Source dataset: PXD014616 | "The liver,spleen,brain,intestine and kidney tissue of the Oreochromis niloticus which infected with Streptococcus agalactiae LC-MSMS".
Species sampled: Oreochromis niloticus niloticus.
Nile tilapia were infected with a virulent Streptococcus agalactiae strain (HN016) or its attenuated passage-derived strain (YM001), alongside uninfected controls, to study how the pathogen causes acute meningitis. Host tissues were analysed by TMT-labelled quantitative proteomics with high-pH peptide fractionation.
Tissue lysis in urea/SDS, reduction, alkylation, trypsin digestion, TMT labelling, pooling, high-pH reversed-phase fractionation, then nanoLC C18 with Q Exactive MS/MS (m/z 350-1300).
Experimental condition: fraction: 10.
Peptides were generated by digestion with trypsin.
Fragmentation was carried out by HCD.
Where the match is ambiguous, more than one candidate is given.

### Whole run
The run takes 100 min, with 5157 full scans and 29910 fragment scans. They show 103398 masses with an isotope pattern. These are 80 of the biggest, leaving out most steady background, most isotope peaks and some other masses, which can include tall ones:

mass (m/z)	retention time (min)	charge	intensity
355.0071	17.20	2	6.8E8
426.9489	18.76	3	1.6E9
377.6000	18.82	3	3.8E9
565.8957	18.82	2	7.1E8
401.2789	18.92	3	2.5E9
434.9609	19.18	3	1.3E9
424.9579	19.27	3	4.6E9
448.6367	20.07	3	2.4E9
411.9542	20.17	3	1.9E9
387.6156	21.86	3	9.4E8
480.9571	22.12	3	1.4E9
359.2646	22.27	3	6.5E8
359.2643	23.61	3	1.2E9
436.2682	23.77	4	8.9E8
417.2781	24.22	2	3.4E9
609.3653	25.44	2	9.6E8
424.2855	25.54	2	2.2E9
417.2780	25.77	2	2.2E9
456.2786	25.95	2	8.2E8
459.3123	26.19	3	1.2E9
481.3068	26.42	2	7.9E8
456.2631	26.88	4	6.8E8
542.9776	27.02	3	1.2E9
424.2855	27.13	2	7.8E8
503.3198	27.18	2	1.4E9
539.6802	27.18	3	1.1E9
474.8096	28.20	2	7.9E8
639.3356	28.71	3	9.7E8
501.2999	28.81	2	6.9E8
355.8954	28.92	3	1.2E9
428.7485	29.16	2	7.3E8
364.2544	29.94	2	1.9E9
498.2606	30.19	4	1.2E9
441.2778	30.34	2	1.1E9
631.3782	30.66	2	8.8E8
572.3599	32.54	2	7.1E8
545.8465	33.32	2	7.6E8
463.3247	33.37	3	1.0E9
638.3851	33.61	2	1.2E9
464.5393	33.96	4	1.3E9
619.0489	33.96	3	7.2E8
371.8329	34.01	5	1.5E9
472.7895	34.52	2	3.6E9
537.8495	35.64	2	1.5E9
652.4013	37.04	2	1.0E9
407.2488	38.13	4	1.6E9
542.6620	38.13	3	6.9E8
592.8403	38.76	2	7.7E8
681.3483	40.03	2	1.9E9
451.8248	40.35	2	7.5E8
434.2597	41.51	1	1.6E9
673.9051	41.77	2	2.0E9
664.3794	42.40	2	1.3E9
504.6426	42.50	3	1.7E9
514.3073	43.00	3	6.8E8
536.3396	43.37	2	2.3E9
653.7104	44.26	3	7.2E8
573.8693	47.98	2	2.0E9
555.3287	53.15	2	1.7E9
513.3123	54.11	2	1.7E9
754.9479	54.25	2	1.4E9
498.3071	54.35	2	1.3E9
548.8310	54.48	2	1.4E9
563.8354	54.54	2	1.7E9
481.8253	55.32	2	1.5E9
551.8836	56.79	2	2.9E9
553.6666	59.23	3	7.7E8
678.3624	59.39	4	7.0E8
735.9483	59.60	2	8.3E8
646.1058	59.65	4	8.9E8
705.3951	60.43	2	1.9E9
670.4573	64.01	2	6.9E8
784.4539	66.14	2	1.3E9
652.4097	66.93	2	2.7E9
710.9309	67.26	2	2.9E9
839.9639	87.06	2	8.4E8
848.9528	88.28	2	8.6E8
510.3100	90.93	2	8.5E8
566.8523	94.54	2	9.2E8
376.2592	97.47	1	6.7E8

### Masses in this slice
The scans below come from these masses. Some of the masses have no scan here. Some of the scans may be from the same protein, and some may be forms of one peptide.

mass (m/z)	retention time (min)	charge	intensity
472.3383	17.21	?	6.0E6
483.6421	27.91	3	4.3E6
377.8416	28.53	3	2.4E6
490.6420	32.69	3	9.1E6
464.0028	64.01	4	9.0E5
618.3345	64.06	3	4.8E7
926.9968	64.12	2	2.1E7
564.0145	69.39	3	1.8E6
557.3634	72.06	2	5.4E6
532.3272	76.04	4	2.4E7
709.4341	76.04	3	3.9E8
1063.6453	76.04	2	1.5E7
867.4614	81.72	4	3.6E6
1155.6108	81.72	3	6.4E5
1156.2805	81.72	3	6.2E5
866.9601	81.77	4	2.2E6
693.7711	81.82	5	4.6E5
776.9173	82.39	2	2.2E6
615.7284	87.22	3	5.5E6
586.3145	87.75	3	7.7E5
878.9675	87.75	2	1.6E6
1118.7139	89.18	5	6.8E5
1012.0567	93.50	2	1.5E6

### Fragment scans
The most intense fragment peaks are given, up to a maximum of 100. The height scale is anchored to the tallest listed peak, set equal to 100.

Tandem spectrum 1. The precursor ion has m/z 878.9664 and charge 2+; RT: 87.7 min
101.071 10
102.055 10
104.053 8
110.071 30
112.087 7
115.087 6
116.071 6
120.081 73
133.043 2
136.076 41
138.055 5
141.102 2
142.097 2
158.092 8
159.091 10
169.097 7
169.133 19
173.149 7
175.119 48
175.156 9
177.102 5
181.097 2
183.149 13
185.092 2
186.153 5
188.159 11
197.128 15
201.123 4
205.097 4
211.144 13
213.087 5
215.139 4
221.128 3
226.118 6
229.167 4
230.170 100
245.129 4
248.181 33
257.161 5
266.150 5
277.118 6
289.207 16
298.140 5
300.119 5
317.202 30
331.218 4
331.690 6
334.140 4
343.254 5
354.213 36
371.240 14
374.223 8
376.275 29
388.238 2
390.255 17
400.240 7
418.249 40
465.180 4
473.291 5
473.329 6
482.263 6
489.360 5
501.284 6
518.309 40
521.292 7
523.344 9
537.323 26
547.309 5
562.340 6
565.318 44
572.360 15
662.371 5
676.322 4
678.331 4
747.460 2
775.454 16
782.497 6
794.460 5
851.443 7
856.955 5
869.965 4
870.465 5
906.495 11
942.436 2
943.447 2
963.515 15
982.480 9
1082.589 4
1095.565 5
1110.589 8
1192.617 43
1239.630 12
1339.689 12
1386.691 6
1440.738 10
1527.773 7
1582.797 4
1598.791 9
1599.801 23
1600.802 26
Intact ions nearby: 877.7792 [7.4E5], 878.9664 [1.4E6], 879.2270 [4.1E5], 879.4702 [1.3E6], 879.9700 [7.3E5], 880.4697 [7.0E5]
Ion assignments:
102.055 imm E
104.053 imm M
112.087 imm R-NH3
120.081 imm F
158.092 y1-NH3
169.133 internal-PV-CO
175.119 y1
177.102 internal-GF-CO
183.149 internal-PI-CO
197.128 internal-PV
205.097 internal-GF
211.144 internal-PI
230.170 cleaved tag
245.129 internal-FP
257.161 y2-NH3
277.118 internal-FE
289.207 a1
317.202 b1
334.140 internal-GFE
354.213 y3-NH3
371.240 y3
390.255 a2
400.240 b2-H2O
418.249 b2
465.180 internal-MGFE
501.284 y4-NH3
518.309 y4
537.323 a3
547.309 b3-H2O
565.318 b3
662.371 b4
747.460 a5
775.454 b5
851.443 y7
869.965 parent-H2O(2+)
870.465 parent-H2O(2+) iso1
906.495 b6
963.515 b7
982.480 y8
1082.589 a8
1095.565 y9
1110.589 b8
1192.617 y10
1239.630 b9
1339.689 y11
1386.691 b10
1440.738 y12
Rank 1: (+229.16)-STFPIMGFEFPVR, very strong
From: WD repeat and FYVE domain containing 1 (WDFY1, A0A669E143)

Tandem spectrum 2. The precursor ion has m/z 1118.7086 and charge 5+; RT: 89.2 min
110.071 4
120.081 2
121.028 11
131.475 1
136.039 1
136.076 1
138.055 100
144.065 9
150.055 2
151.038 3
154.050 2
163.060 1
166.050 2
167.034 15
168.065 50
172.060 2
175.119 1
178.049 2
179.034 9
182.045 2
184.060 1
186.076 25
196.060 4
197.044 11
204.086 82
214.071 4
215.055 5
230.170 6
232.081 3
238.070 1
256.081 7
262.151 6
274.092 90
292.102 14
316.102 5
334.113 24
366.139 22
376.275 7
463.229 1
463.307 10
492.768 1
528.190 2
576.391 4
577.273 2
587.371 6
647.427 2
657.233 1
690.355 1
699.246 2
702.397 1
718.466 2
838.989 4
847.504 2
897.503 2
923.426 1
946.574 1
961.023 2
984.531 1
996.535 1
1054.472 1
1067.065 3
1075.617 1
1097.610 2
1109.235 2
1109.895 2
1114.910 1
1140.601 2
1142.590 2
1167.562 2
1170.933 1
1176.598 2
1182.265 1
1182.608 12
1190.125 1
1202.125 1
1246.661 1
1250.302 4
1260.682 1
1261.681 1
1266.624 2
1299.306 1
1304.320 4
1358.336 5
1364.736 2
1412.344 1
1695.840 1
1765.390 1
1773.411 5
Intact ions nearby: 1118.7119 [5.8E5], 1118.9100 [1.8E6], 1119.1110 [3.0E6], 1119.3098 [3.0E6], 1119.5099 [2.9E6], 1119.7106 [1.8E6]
Ion assignments:
120.081 imm F
138.055 HexNAc fragment
144.065 HexNAc fragment
168.065 HexNAc-2H2O
186.076 HexNAc-H2O
204.086 HexNAc
230.170 cleaved tag
274.092 NeuAc-H2O
292.102 NeuAc
366.139 HexHexNAc
376.275 y1
463.307 y2
528.190 Hex2HexNAc
576.391 y3
647.427 y4
657.233 HexHexNAcNeuAc
718.466 y5
838.989 y11(2+)
847.504 y6
946.574 y7
961.023 y13(2+)
1067.065 y15(2+)
1114.910 Y0(3+)
1140.601 y16(2+)
1182.608 Y1(3+)
1190.125 y17(2+)
1246.661 y18(2+)
1250.302 Y2(3+)
1304.320 Y3(3+)
1358.336 Y4(3+)
1412.344 Y5(3+)
1773.411 Y1(2+)
Rank 1: (+229.16)-GN(+2245.80)TSMMIVFPDEDK(+229.16)MNQVEAAISK(+229.16) selected as M+1, strong
From: Alpha-1-antitrypsin homolog (LOC100706723, I3IY14)

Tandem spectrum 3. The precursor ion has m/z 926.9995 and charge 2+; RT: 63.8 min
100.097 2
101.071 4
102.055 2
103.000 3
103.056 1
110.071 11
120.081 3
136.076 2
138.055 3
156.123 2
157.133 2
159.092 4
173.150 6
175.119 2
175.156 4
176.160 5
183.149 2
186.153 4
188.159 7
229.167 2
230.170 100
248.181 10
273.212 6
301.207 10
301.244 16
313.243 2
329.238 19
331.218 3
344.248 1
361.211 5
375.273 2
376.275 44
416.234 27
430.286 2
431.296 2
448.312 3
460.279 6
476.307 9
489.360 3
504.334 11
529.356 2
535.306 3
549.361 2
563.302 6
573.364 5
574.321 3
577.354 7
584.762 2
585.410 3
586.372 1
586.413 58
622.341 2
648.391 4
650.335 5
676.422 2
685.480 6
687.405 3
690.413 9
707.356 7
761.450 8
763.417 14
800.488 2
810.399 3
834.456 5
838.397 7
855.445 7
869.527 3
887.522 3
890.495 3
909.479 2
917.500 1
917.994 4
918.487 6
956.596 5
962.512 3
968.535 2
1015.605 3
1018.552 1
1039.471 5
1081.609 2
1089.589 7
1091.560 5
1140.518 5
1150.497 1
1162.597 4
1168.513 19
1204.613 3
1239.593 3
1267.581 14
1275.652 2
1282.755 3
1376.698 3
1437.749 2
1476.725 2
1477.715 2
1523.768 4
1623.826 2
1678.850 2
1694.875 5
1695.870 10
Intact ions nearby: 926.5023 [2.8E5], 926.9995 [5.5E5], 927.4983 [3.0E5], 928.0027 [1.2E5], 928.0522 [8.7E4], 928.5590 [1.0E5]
Ion assignments:
102.055 imm E
120.081 imm F
230.170 cleaved tag
273.212 a1
301.207 b1
376.275 y1
416.234 b2
489.360 y2
535.306 a3
563.302 b3
586.413 y3
622.341 a4
650.335 b4
685.480 y4
707.356 b5
810.399 a6
838.397 b6
917.994 parent-H2O(2+)
918.487 parent-NH3(2+)
1015.605 y7
1039.471 b8
1140.518 a9
1150.497 b9-H2O
1168.513 b9
1239.593 a10
1267.581 b10
1437.749 y11
1477.715 b12
Rank 1: (+229.16)-ADFSGMSNEVPLK(+229.16), very strong
From: Alpha-1-antitrypsin homolog (LOC100706723, I3IY14)

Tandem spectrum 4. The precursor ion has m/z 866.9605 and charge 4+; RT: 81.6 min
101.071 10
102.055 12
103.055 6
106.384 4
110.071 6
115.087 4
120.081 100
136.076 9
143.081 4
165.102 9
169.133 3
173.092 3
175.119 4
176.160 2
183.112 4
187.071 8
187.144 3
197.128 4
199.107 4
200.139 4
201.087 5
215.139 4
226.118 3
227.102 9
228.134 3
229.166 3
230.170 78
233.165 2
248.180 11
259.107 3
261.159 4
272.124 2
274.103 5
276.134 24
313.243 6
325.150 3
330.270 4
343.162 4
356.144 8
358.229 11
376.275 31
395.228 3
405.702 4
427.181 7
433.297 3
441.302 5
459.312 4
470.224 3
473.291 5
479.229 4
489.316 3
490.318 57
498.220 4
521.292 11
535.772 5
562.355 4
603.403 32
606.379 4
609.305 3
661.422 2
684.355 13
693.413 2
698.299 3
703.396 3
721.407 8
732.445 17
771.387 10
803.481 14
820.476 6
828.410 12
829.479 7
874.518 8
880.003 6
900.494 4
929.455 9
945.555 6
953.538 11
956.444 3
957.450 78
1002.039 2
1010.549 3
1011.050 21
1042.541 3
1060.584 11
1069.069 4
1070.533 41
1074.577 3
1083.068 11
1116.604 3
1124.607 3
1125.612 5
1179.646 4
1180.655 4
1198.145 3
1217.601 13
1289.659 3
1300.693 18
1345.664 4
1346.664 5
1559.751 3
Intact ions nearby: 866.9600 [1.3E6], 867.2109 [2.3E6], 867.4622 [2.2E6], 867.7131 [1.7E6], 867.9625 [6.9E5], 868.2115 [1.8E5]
Ion assignments:
101.071 imm Q
102.055 imm E
115.087 internal-AA-CO
120.081 imm F
136.076 imm Y
143.081 internal-AA
173.092 internal-EA-CO
187.071 internal-GE
199.107 internal-PE-CO
200.139 internal-QV-CO
201.087 internal-EA
227.102 internal-PE
228.134 internal-QV
230.170 cleaved tag
233.165 internal-IF-CO
261.159 internal-IF
272.124 internal-EAA
274.103 internal-SGE
276.134 internal-FQ
343.162 internal-QVD
356.144 internal-PEE
358.229 b1
376.275 y1
427.181 internal-PEEA
441.302 internal-TK(+229.16)-H2O
459.312 internal-TK(+229.16)
490.318 y2
498.220 internal-PEEAA
521.292 b2
603.403 y3
606.379 internal-FTK(+229.16)
684.355 b3
721.407 internal-DFTK(+229.16)
732.445 y4
771.387 b4
803.481 y5
820.476 y11-H2O(2+)
828.410 b5
829.479 y11(2+)
874.518 y6
880.003 y12(2+)
929.455 a6
945.555 y7
953.538 y13(2+)
957.450 b6
1002.039 y14-H2O(2+)
1011.050 y14(2+)
1042.541 a7
1060.584 y15(2+)
1070.533 b7
1083.068 b14(2+)
1124.607 y16(2+)
1198.145 y17(2+)
1217.601 b8
1300.693 y10
1345.664 b9
1346.664 b9 iso1
1559.751 b11
Rank 1: (+229.16)-QYYSGEIFQVDFTK(+229.16)PEEAAAEINK(+229.16), very strong
From: Alpha-1-antitrypsin homolog (LOC100706723, I3IY14)

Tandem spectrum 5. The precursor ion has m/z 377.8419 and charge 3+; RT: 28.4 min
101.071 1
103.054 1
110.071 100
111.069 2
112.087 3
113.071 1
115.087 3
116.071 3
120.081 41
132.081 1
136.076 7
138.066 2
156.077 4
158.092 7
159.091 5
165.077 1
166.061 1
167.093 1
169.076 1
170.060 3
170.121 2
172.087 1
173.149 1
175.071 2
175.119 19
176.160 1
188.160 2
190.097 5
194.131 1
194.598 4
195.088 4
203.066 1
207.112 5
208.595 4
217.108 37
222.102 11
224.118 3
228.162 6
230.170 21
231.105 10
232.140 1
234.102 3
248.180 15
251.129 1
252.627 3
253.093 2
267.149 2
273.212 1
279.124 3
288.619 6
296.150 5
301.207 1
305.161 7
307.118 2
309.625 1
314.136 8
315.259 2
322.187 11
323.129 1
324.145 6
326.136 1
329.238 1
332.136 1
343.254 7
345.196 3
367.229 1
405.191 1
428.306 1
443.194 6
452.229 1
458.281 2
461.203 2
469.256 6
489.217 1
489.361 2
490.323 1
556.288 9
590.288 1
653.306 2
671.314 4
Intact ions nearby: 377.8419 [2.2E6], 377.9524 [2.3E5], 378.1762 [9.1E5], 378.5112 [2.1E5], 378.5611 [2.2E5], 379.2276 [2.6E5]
Ion assignments:
110.071 imm H
112.087 imm R-NH3
120.081 imm F
158.092 y1-NH3
159.091 imm W
175.071 internal-DS-CO
175.119 y1
203.066 internal-DS
222.102 b3-H2O(2+)
231.105 b3(2+)
253.093 internal-HD
288.619 b4(2+)
296.150 a2
305.161 y2-NH3
322.187 y2
323.129 b5-H2O(2+)
324.145 b2
332.136 b5(2+)
443.194 b3-H2O
452.229 y3-NH3
461.203 b3
469.256 y3
489.217 y7-NH3(2+)
556.288 y4
653.306 y5-H2O
671.314 y5
Rank 1: HWHDSFFR, very strong
From: Alpha-1-antitrypsin homolog (LOC100706723, I3IY14)

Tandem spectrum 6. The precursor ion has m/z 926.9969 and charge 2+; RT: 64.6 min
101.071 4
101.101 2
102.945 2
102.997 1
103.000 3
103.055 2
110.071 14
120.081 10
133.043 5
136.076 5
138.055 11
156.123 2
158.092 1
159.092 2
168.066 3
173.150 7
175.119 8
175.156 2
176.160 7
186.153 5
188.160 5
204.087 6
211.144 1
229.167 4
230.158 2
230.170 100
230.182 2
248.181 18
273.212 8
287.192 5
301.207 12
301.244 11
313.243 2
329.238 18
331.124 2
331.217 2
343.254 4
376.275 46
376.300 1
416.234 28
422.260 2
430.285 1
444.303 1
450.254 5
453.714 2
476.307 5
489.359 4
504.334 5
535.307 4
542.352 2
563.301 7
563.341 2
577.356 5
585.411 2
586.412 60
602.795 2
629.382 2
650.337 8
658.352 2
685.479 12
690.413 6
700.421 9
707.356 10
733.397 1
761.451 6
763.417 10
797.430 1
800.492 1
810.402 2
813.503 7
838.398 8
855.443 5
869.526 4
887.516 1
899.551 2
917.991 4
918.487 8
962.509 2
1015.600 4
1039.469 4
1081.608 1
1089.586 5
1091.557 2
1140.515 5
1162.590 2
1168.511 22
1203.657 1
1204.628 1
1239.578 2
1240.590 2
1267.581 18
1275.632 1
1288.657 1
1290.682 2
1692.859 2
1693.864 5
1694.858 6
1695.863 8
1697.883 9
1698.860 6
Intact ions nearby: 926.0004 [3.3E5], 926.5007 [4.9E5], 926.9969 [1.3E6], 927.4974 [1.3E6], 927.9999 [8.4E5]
The same precursor as scan 3. The peaks in common include scan 3's b8, b9, b10, y1, y2, y3, y4 and y7.
Ion assignments:
120.081 imm F
230.170 cleaved tag
273.212 a1
301.207 b1
331.124 internal-SNE
376.275 y1
416.234 b2
489.359 y2
535.307 a3
563.301 b3
586.412 y3
650.337 b4
685.479 y4
707.356 b5
810.402 a6
838.398 b6
917.991 parent-H2O(2+)
918.487 parent-NH3(2+)
1015.600 y7
1039.469 b8
1140.515 a9
1168.511 b9
1203.657 y9
1239.578 a10
1240.590 a10 iso1
1267.581 b10
1290.682 y10
Rank 1: (+229.16)-ADFSGMSNEVPLK(+229.16), very strong
From: Alpha-1-antitrypsin homolog (LOC100706723, I3IY14)

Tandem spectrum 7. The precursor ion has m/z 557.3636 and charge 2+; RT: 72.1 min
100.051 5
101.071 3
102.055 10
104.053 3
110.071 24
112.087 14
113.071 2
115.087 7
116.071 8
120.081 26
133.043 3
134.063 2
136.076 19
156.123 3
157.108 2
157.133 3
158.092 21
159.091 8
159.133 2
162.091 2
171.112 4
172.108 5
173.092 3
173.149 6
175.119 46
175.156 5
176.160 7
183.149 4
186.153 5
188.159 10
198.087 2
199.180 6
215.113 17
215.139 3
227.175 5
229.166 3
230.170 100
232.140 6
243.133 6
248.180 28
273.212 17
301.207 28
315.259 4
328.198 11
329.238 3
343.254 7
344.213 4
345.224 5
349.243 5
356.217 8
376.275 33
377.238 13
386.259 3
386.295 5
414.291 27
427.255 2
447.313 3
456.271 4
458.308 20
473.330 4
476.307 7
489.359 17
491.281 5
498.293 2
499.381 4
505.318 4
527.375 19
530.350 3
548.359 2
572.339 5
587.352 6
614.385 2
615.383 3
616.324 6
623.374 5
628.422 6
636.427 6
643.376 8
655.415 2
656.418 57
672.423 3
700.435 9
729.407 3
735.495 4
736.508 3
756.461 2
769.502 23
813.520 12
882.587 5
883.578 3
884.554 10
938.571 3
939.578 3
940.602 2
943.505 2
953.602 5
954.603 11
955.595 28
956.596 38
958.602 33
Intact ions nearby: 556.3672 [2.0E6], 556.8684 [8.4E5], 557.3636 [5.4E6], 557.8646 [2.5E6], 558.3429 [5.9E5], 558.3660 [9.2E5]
Ion assignments:
102.055 imm E
112.087 imm R-NH3
157.108 y1-H2O
158.092 y1-NH3
175.119 y1
215.113 y2-NH3
230.170 cleaved tag
232.140 y2
273.212 a1
301.207 b1
328.198 y3-NH3
345.224 y3
356.217 internal-LIE
386.295 a2
414.291 b2
458.308 y4
499.381 a3
527.375 b3
548.359 parent-H2O(2+)
587.352 y5
628.422 a4
656.418 b4
700.435 y6
769.502 b5
813.520 y7
882.587 b6
Rank 1: (+229.16)-ALIEILGR, very strong
From: Hydroxyacylglutathione hydrolase, mitochondrial (HAGH, I3KKQ9)

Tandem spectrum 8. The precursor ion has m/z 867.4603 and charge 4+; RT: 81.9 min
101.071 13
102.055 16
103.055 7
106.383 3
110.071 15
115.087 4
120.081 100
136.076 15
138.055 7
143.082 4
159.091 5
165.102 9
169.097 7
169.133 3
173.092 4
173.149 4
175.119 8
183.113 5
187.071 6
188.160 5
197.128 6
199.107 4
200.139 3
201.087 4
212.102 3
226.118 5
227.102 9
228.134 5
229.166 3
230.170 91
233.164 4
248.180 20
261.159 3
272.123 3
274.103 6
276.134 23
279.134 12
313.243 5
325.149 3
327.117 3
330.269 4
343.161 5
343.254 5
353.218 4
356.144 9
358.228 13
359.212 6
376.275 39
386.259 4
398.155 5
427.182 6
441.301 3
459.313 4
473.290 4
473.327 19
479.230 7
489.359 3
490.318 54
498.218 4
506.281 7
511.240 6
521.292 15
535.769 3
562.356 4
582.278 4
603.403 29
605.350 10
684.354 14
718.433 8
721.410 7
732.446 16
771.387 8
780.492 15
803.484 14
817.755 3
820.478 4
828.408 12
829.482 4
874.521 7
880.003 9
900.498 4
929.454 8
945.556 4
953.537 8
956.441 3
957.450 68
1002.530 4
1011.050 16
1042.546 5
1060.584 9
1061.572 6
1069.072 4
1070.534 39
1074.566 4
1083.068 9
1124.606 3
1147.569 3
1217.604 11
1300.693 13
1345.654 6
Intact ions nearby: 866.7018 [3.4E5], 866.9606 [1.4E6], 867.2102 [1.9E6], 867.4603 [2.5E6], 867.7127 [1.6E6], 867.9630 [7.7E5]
Ion assignments:
101.071 imm Q
102.055 imm E
115.087 internal-AA-CO
120.081 imm F
136.076 imm Y
143.082 internal-AA
173.092 internal-EA-CO
187.071 internal-GE
199.107 internal-PE-CO
200.139 internal-QV-CO
201.087 internal-EA
227.102 internal-PE
228.134 internal-QV
230.170 cleaved tag
233.164 internal-IF-CO
261.159 internal-IF
272.123 internal-EAA
274.103 internal-SGE
276.134 internal-FQ
343.161 internal-QVD
356.144 internal-PEE
358.228 b1
376.275 y1
427.182 internal-PEEA
441.301 internal-TK(+229.16)-H2O
459.313 internal-TK(+229.16)
490.318 y2
498.218 internal-PEEAA
521.292 b2
603.403 y3
684.354 b3
721.410 internal-DFTK(+229.16)
732.446 y4
771.387 b4
803.484 y5
820.478 y11-H2O(2+)
828.408 b5
829.482 y11(2+)
874.521 y6
880.003 y12(2+)
929.454 a6
945.556 y7
953.537 y13(2+)
957.450 b6
1002.530 y14-NH3(2+)
1011.050 y14(2+)
1042.546 a7
1060.584 y15(2+)
1070.534 b7
1083.068 b14(2+)
1124.606 y16(2+)
1217.604 b8
1300.693 y10
1345.654 b9
Rank 1: (+229.16)-QYYSGEIFQVDFTK(+229.16)PEEAAAEINK(+229.16) selected as M+2, very strong
From: Alpha-1-antitrypsin homolog (LOC100706723, I3IY14)

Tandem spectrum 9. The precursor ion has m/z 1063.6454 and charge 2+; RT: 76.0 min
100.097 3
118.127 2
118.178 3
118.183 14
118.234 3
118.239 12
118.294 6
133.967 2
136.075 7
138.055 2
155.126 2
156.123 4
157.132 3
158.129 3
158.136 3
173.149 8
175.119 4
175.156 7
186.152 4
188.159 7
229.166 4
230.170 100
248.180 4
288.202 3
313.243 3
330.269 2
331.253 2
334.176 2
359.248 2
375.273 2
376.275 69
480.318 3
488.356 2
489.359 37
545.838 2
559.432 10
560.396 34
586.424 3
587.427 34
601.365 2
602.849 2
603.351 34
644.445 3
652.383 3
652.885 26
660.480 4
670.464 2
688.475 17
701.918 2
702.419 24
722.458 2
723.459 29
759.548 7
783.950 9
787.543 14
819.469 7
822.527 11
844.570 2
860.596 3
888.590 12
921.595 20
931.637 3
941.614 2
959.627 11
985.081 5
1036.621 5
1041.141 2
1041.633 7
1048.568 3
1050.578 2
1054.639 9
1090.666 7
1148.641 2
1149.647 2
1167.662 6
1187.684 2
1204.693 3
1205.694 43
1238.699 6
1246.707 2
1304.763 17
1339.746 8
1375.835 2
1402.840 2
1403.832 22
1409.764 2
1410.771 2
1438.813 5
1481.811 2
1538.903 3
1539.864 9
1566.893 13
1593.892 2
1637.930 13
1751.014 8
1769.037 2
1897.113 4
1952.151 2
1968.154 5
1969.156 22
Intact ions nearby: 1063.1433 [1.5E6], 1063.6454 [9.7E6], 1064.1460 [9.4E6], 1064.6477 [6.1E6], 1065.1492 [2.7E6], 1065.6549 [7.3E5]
Ion assignments:
136.075 imm Y
230.170 cleaved tag
334.176 internal-VYA
359.248 y1-NH3
376.275 y1
489.359 y2
545.838 b6(2+)
559.432 a1
560.396 y3
587.427 b1
603.351 b7(2+)
652.885 b8(2+)
660.480 a2
670.464 b2-H2O
688.475 b2
702.419 b9(2+)
723.459 y4
759.548 a3
783.950 b10(2+)
787.543 b3
819.469 b11(2+)
822.527 y5
860.596 a4
888.590 b4
921.595 y6
931.637 a5
941.614 b5-H2O
959.627 b5
1036.621 y7
1054.639 parent-H2O(2+)
1090.666 b6
1149.647 y8-H2O
1167.662 y8
1187.684 b7-H2O
1205.694 b7
1238.699 y9
1304.763 b8
1339.746 y10
1375.835 a9
1403.832 b9
1438.813 y11
1538.903 a10
1539.864 y12
1566.893 b10
1637.930 b11
1751.014 b12
Rank 1: (+229.16)-K(+229.16)TVTAMDVVYALK(+229.16), very strong
From: Histone H4 (P62796)

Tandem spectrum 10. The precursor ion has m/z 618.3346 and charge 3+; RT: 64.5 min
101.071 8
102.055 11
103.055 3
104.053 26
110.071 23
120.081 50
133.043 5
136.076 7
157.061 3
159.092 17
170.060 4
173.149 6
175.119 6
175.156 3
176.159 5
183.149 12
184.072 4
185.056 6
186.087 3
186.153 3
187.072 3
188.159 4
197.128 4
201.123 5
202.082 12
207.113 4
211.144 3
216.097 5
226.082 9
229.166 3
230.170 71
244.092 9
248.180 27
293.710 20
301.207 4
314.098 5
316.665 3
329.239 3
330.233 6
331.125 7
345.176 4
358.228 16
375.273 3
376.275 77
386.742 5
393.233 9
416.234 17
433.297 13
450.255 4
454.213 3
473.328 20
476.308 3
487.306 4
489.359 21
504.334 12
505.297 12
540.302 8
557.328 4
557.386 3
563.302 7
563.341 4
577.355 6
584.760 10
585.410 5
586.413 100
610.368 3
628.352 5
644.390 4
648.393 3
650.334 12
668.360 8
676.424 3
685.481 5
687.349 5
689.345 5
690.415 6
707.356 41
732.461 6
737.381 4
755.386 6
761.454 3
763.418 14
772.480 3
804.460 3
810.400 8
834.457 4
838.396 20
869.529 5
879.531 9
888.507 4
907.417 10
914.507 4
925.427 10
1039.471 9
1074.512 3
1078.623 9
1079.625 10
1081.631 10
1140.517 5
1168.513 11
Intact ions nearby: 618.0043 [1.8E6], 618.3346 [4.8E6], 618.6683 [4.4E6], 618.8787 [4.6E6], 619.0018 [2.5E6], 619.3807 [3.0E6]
The same neutral mass as scan 3, at another charge. Shared peaks include scan 3's b5, b6, b8, b9, y1, y2, y3 and y4.
Ion assignments:
102.055 imm E
104.053 imm M
120.081 imm F
183.149 internal-PL-CO
184.072 internal-SN-H2O
197.128 internal-VP
202.082 internal-SN
211.144 internal-PL
216.097 internal-NE-CO
226.082 internal-NE-H2O
230.170 cleaved tag
244.092 internal-NE
293.710 y3(2+)
301.207 b1
331.125 internal-SNE
376.275 y1
416.234 b2
489.359 y2
563.302 b3
586.413 y3
650.334 b4
685.481 y4
689.345 b5-H2O
707.356 b5
810.400 a6
838.396 b6
907.417 b7-H2O
925.427 b7
1039.471 b8
1140.517 a9
1168.513 b9
Rank 1: (+229.16)-ADFSGMSNEVPLK(+229.16), very strong
From: Alpha-1-antitrypsin homolog (LOC100706723, I3IY14)

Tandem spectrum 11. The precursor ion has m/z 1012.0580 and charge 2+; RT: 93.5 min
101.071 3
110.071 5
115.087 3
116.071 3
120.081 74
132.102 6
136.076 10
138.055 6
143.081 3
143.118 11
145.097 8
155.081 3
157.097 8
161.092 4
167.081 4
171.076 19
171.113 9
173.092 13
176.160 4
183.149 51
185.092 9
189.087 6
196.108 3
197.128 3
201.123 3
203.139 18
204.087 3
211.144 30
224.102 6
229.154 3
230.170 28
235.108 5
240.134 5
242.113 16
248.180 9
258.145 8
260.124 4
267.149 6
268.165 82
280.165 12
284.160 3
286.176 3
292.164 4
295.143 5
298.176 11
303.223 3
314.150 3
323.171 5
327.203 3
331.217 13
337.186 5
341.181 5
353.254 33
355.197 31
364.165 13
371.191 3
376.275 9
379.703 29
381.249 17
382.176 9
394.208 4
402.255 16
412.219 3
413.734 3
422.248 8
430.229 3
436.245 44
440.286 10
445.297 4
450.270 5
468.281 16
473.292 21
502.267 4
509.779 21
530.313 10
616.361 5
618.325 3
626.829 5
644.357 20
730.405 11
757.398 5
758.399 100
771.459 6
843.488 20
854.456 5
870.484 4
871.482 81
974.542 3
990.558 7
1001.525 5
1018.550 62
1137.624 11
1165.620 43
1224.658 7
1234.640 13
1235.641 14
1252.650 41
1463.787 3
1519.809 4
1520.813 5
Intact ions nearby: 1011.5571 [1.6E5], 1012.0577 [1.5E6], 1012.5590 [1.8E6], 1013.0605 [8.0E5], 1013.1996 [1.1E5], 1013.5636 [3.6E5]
Ion assignments:
115.087 internal-AA-CO
120.081 imm F
132.102 y1
143.081 internal-AA
143.118 internal-LG-CO
145.097 internal-TA-CO
155.081 internal-TA-H2O
157.097 internal-SP-CO
161.092 internal-ST-CO
167.081 internal-SP-H2O
171.076 internal-ST-H2O
171.113 internal-LG
173.092 internal-TA
183.149 internal-PL-CO
185.092 internal-SP
189.087 internal-ST
201.123 internal-IS
203.139 y2
211.144 internal-PL
230.170 cleaved tag
235.108 internal-FS
240.134 internal-GIS-H2O
242.113 internal-STA-H2O
258.145 internal-GIS
260.124 internal-STA
267.149 internal-FF-CO
268.165 internal-PLG
280.165 internal-SPL-H2O
286.176 y3-H2O
295.143 internal-FF
298.176 internal-SPL
303.223 a1
331.217 b1
355.197 internal-SPLG
364.165 internal-FFS-H2O
381.249 internal-PLGI
382.176 internal-FFS
402.255 b2
445.297 a3
468.281 internal-PLGIS
473.292 b3
530.313 b4
616.361 a5
644.357 b5
730.405 a6
758.399 b6
771.459 y8
843.488 a7
854.456 b7-NH3
871.482 b7
990.558 a8
1001.525 b8-NH3
1018.550 b8
1137.624 a9
1165.620 b9
1224.658 a10
1234.640 b10-H2O
1235.641 b10-H2O iso1
1252.650 b10
1519.809 b13
1520.813 b13 iso1
Rank 1: (+229.16)-TAAGNNIFFSPLGISTAL, very strong
From: Alpha-1-antitrypsin homolog (LOC100706723, I3IY14)

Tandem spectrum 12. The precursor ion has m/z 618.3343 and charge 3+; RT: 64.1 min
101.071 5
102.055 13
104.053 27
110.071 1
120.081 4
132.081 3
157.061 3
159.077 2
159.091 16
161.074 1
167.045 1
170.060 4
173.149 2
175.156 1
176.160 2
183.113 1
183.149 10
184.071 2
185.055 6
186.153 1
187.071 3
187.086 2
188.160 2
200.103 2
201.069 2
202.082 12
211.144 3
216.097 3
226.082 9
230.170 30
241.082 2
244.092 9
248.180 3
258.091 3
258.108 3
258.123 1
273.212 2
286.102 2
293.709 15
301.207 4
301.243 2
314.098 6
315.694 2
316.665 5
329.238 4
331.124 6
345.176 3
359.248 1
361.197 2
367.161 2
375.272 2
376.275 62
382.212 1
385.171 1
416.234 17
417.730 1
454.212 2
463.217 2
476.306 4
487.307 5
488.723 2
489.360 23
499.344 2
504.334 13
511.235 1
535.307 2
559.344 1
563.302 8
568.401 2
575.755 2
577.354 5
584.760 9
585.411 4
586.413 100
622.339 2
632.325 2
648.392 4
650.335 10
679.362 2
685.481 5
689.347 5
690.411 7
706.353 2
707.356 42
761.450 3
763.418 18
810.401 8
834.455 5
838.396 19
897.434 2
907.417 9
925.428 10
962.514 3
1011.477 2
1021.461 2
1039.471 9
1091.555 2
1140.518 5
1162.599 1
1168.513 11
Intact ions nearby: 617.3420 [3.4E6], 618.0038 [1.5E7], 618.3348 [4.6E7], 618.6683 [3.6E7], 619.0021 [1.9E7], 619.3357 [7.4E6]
Same precursor as scan 10 and at about the same time. Shared peaks include scan 10's b7, b8, b9, y1, y2, y3, y3(2+) and y4.
Ion assignments:
102.055 imm E
104.053 imm M
120.081 imm F
183.149 internal-PL-CO
184.071 internal-SN-H2O
202.082 internal-SN
211.144 internal-PL
216.097 internal-NE-CO
226.082 internal-NE-H2O
230.170 cleaved tag
244.092 internal-NE
273.212 a1
293.709 y3(2+)
301.207 b1
331.124 internal-SNE
359.248 y1-NH3
376.275 y1
416.234 b2
489.360 y2
535.307 a3
563.302 b3
568.401 y3-H2O
586.413 y3
622.339 a4
632.325 b4-H2O
650.335 b4
679.362 a5
685.481 y4
689.347 b5-H2O
707.356 b5
810.401 a6
838.396 b6
897.434 a7
907.417 b7-H2O
925.428 b7
1011.477 a8
1021.461 b8-H2O
1039.471 b8
1140.518 a9
1168.513 b9
Rank 1: (+229.16)-ADFSGMSNEVPLK(+229.16), very strong
From: Alpha-1-antitrypsin homolog (LOC100706723, I3IY14)

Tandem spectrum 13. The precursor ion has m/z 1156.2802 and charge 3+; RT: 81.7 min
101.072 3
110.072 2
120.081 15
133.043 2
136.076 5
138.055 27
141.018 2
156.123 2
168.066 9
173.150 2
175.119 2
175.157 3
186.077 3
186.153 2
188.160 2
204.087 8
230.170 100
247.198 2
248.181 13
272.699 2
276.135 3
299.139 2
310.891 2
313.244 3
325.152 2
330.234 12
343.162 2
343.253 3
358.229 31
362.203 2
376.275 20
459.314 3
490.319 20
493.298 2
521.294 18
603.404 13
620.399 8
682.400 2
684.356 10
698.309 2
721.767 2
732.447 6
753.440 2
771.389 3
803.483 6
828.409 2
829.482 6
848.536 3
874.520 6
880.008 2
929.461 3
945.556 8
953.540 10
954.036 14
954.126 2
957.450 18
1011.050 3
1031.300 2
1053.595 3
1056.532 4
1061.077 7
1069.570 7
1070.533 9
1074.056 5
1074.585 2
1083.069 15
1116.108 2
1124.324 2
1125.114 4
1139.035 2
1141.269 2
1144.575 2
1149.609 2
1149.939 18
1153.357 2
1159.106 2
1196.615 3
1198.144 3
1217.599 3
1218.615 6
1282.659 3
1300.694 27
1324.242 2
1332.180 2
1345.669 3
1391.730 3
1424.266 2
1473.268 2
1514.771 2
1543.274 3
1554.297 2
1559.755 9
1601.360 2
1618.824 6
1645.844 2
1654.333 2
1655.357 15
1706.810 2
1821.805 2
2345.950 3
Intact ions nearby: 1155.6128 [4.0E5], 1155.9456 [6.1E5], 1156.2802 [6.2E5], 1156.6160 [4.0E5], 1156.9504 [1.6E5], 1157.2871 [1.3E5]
Ion assignments:
101.072 imm Q
120.081 imm F
136.076 imm Y
230.170 cleaved tag
276.135 internal-FQ
330.234 a1
343.162 internal-QVD
358.229 b1
376.275 y1
459.314 internal-TK(+229.16)
490.319 y2
493.298 a2
521.294 b2
603.404 y3
684.356 b3
732.447 y4
771.389 b4
803.483 y5
828.409 b5
829.482 y11(2+)
874.520 y6
880.008 y12(2+)
929.461 a6
945.556 y7
953.540 y13(2+)
954.036 y13(2+) iso1
957.450 b6
1011.050 y14(2+)
1070.533 b7
1074.056 b14-H2O(2+)
1074.585 y8
1083.069 b14(2+)
1116.108 y16-NH3(2+)
1149.609 parent-H2O(3+)
1149.939 parent-NH3(3+)
1198.144 y17(2+)
1217.599 b8
1300.694 y10
1345.669 b9
1554.297 y23(2+)
1559.755 b11
1706.810 b12
Rank 1: (+229.16)-QYYSGEIFQVDFTK(+229.16)PEEAAAEINK(+229.16) selected as M+2, very strong
From: Alpha-1-antitrypsin homolog (LOC100706723, I3IY14)

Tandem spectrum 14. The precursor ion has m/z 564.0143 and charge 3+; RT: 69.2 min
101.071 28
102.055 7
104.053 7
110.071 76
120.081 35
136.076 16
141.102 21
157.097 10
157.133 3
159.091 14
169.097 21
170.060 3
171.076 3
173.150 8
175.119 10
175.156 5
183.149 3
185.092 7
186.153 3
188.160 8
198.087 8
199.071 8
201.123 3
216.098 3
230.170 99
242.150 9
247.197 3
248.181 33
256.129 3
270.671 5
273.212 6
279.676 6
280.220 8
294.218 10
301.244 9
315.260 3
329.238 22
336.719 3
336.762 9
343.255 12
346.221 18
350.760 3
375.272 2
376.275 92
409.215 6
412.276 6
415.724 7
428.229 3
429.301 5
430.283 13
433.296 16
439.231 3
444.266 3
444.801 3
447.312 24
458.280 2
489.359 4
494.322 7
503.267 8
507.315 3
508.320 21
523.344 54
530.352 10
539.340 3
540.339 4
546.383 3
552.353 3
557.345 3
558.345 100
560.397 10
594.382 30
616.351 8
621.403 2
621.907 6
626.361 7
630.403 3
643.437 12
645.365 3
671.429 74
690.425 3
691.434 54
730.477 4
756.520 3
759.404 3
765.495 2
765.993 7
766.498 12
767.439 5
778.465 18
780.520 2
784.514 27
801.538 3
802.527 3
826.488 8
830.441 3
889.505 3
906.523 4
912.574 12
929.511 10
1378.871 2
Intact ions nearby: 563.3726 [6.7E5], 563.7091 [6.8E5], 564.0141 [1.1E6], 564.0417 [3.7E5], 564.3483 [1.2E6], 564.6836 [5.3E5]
Ion assignments:
101.071 imm Q
120.081 imm F
141.102 internal-PA-CO
157.097 internal-SP-CO
169.097 internal-PA
185.092 internal-SP
198.087 internal-QS-H2O
216.098 internal-QS
230.170 cleaved tag
242.150 internal-QI
256.129 internal-SPA
301.244 a1
329.238 b1
346.221 y4(2+)
376.275 y1
412.276 b2-H2O
430.283 b2
523.344 y2
530.352 a3
540.339 b3-H2O
558.345 b3
594.382 y3
643.437 a4
671.429 b4
691.434 y4
756.520 a5
766.498 b5-H2O
778.465 y5
784.514 b5
889.505 y6-NH3
906.523 y6
912.574 b6
Rank 1: (+229.16)-VTQILQSPAFK(+229.16), very strong
From: Adducin 3 (gamma) a (ADD3, I3KHD8)

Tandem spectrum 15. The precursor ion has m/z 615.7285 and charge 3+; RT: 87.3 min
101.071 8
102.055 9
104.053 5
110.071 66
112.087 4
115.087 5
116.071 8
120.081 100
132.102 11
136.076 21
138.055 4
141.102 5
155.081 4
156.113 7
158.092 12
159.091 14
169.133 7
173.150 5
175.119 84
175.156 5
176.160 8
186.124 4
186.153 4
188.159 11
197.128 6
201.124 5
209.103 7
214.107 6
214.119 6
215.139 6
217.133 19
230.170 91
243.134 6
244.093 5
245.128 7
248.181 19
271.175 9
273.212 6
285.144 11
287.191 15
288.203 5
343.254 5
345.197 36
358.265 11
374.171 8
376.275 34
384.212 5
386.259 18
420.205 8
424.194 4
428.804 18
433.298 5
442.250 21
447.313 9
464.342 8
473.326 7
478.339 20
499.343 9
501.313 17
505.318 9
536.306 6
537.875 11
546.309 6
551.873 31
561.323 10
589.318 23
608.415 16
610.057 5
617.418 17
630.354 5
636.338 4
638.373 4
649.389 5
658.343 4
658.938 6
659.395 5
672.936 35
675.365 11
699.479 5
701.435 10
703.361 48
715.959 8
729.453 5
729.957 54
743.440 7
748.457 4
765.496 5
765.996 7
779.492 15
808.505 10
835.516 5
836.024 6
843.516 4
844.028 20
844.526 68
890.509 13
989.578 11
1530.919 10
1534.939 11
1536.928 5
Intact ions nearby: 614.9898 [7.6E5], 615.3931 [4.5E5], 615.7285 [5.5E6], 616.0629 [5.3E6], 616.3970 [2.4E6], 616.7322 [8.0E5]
Ion assignments:
102.055 imm E
112.087 imm R-NH3
120.081 imm F
158.092 y1-NH3
175.119 y1
230.170 cleaved tag
271.175 y2-NH3
287.191 b1
288.203 y2
358.265 a2
386.259 b2
428.804 b4(2+)
478.339 b5(2+)
499.343 b3
501.313 y4
551.873 b6(2+)
608.415 b7(2+)
610.057 parent-NH3(3+)
630.354 y5
672.936 b8(2+)
729.957 b9(2+)
743.440 y6
779.492 b10(2+)
890.509 y7
989.578 y8
Rank 1: (+229.16)-GVLK(+229.16)VFLENVIR, very strong
From: Histone H4 (P62796)
Probably mixed in: (+229.16)-TTNLALEAADQLWVPVEK(+229.16)/4 at m/z 614.85, with y1 376.275, y2 505.318, b3 546.309, b4 659.395, y4 701.435, b6 843.516

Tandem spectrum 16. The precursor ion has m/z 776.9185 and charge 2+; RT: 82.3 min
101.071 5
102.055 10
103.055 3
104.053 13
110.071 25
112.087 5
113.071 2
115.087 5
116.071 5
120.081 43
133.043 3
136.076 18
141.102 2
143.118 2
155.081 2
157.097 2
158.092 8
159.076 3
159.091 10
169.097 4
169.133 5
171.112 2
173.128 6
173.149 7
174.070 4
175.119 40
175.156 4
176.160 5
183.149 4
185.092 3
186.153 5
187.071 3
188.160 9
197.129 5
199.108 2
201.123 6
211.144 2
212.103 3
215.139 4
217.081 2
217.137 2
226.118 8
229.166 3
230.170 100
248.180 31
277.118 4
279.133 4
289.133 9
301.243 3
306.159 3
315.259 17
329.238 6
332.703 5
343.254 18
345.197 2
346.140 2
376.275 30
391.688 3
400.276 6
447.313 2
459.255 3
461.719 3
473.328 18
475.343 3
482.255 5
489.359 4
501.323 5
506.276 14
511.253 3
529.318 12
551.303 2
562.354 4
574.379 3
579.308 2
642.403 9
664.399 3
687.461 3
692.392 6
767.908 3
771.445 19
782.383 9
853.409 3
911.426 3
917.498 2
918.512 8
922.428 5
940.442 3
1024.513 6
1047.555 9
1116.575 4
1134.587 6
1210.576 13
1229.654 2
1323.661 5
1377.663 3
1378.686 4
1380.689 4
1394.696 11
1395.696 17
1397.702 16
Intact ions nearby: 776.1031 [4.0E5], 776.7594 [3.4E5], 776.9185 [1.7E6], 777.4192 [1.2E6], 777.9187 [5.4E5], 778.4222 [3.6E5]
Ion assignments:
102.055 imm E
104.053 imm M
112.087 imm R-NH3
120.081 imm F
158.092 y1-NH3
175.119 y1
230.170 cleaved tag
289.133 y2-NH3
306.159 y2
315.259 a1
343.254 b1
400.276 b2
501.323 a3
506.276 y4
529.318 b3
642.403 b4
767.908 parent-H2O(2+)
771.445 b5
782.383 y6
911.426 y7
918.512 b6
1024.513 y8
1047.555 b7
1116.575 b8-H2O
1134.587 b8
1210.576 y10
1229.654 b9-H2O
Rank 1: (+229.16)-IGELEFESLMR, very strong
From: Adducin 3 (gamma) a (ADD3, I3KHD8)

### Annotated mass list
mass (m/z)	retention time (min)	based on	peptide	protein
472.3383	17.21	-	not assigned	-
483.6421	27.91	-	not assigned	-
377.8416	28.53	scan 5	HWHDSFFR	Alpha-1-antitrypsin homolog (I3IY14)
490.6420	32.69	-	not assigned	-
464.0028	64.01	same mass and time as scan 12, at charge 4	(+229.16)-ADFSGMSNEVPLK(+229.16)	Alpha-1-antitrypsin homolog (I3IY14)
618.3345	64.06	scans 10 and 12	(+229.16)-ADFSGMSNEVPLK(+229.16)	Alpha-1-antitrypsin homolog (I3IY14)
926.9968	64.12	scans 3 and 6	(+229.16)-ADFSGMSNEVPLK(+229.16)	Alpha-1-antitrypsin homolog (I3IY14)
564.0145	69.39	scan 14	(+229.16)-VTQILQSPAFK(+229.16)	ADD3
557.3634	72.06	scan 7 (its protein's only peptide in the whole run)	(+229.16)-ALIEILGR	HAGH (rests on one peptide)
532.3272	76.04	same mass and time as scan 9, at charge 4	(+229.16)-K(+229.16)TVTAMDVVYALK(+229.16)	Histone H4 (P62796)
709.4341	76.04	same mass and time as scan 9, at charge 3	(+229.16)-K(+229.16)TVTAMDVVYALK(+229.16)	Histone H4 (P62796)
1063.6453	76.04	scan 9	(+229.16)-K(+229.16)TVTAMDVVYALK(+229.16)	Histone H4 (P62796)
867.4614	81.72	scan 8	(+229.16)-QYYSGEIFQVDFTK(+229.16)PEEAAAEINK(+229.16) selected as M+2	Alpha-1-antitrypsin homolog (I3IY14)
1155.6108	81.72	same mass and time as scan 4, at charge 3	(+229.16)-QYYSGEIFQVDFTK(+229.16)PEEAAAEINK(+229.16)	Alpha-1-antitrypsin homolog (I3IY14)
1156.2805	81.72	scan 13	(+229.16)-QYYSGEIFQVDFTK(+229.16)PEEAAAEINK(+229.16) selected as M+2	Alpha-1-antitrypsin homolog (I3IY14)
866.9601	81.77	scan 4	(+229.16)-QYYSGEIFQVDFTK(+229.16)PEEAAAEINK(+229.16)	Alpha-1-antitrypsin homolog (I3IY14)
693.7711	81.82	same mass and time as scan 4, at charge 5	(+229.16)-QYYSGEIFQVDFTK(+229.16)PEEAAAEINK(+229.16)	Alpha-1-antitrypsin homolog (I3IY14)
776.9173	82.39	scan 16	(+229.16)-IGELEFESLMR	ADD3
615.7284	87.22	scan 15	(+229.16)-GVLK(+229.16)VFLENVIR	Histone H4 (P62796)
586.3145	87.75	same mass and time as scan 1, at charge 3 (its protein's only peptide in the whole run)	(+229.16)-STFPIMGFEFPVR	WDFY1 (rests on one peptide)
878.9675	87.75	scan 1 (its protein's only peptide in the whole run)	(+229.16)-STFPIMGFEFPVR	WDFY1 (rests on one peptide)
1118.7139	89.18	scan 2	(+229.16)-GN(+2245.80)TSMMIVFPDEDK(+229.16)MNQVEAAISK(+229.16) selected as M+1	Alpha-1-antitrypsin homolog (I3IY14)
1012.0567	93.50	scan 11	(+229.16)-TAAGNNIFFSPLGISTAL	Alpha-1-antitrypsin homolog (I3IY14)

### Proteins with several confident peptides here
- Scans 2, 3, 4, 5, 6, 8, 10, 11, 12 and 13: 5 peptides of Alpha-1-antitrypsin homolog (LOC100706723, I3IY14). These scans cover residues 60-77, 150-173, 260-283, 288-295 and 330-342 of its 407 residues.
- Scans 9 and 15: 2 peptides of Histone H4 (P62796). These scans cover residues 57-68 and 80-92 of its 103 residues.
- Scans 14 and 16: 2 peptides of Adducin 3 (gamma) a (ADD3, I3KHD8). These scans cover residues 58-68 and 364-374 of its 692 residues.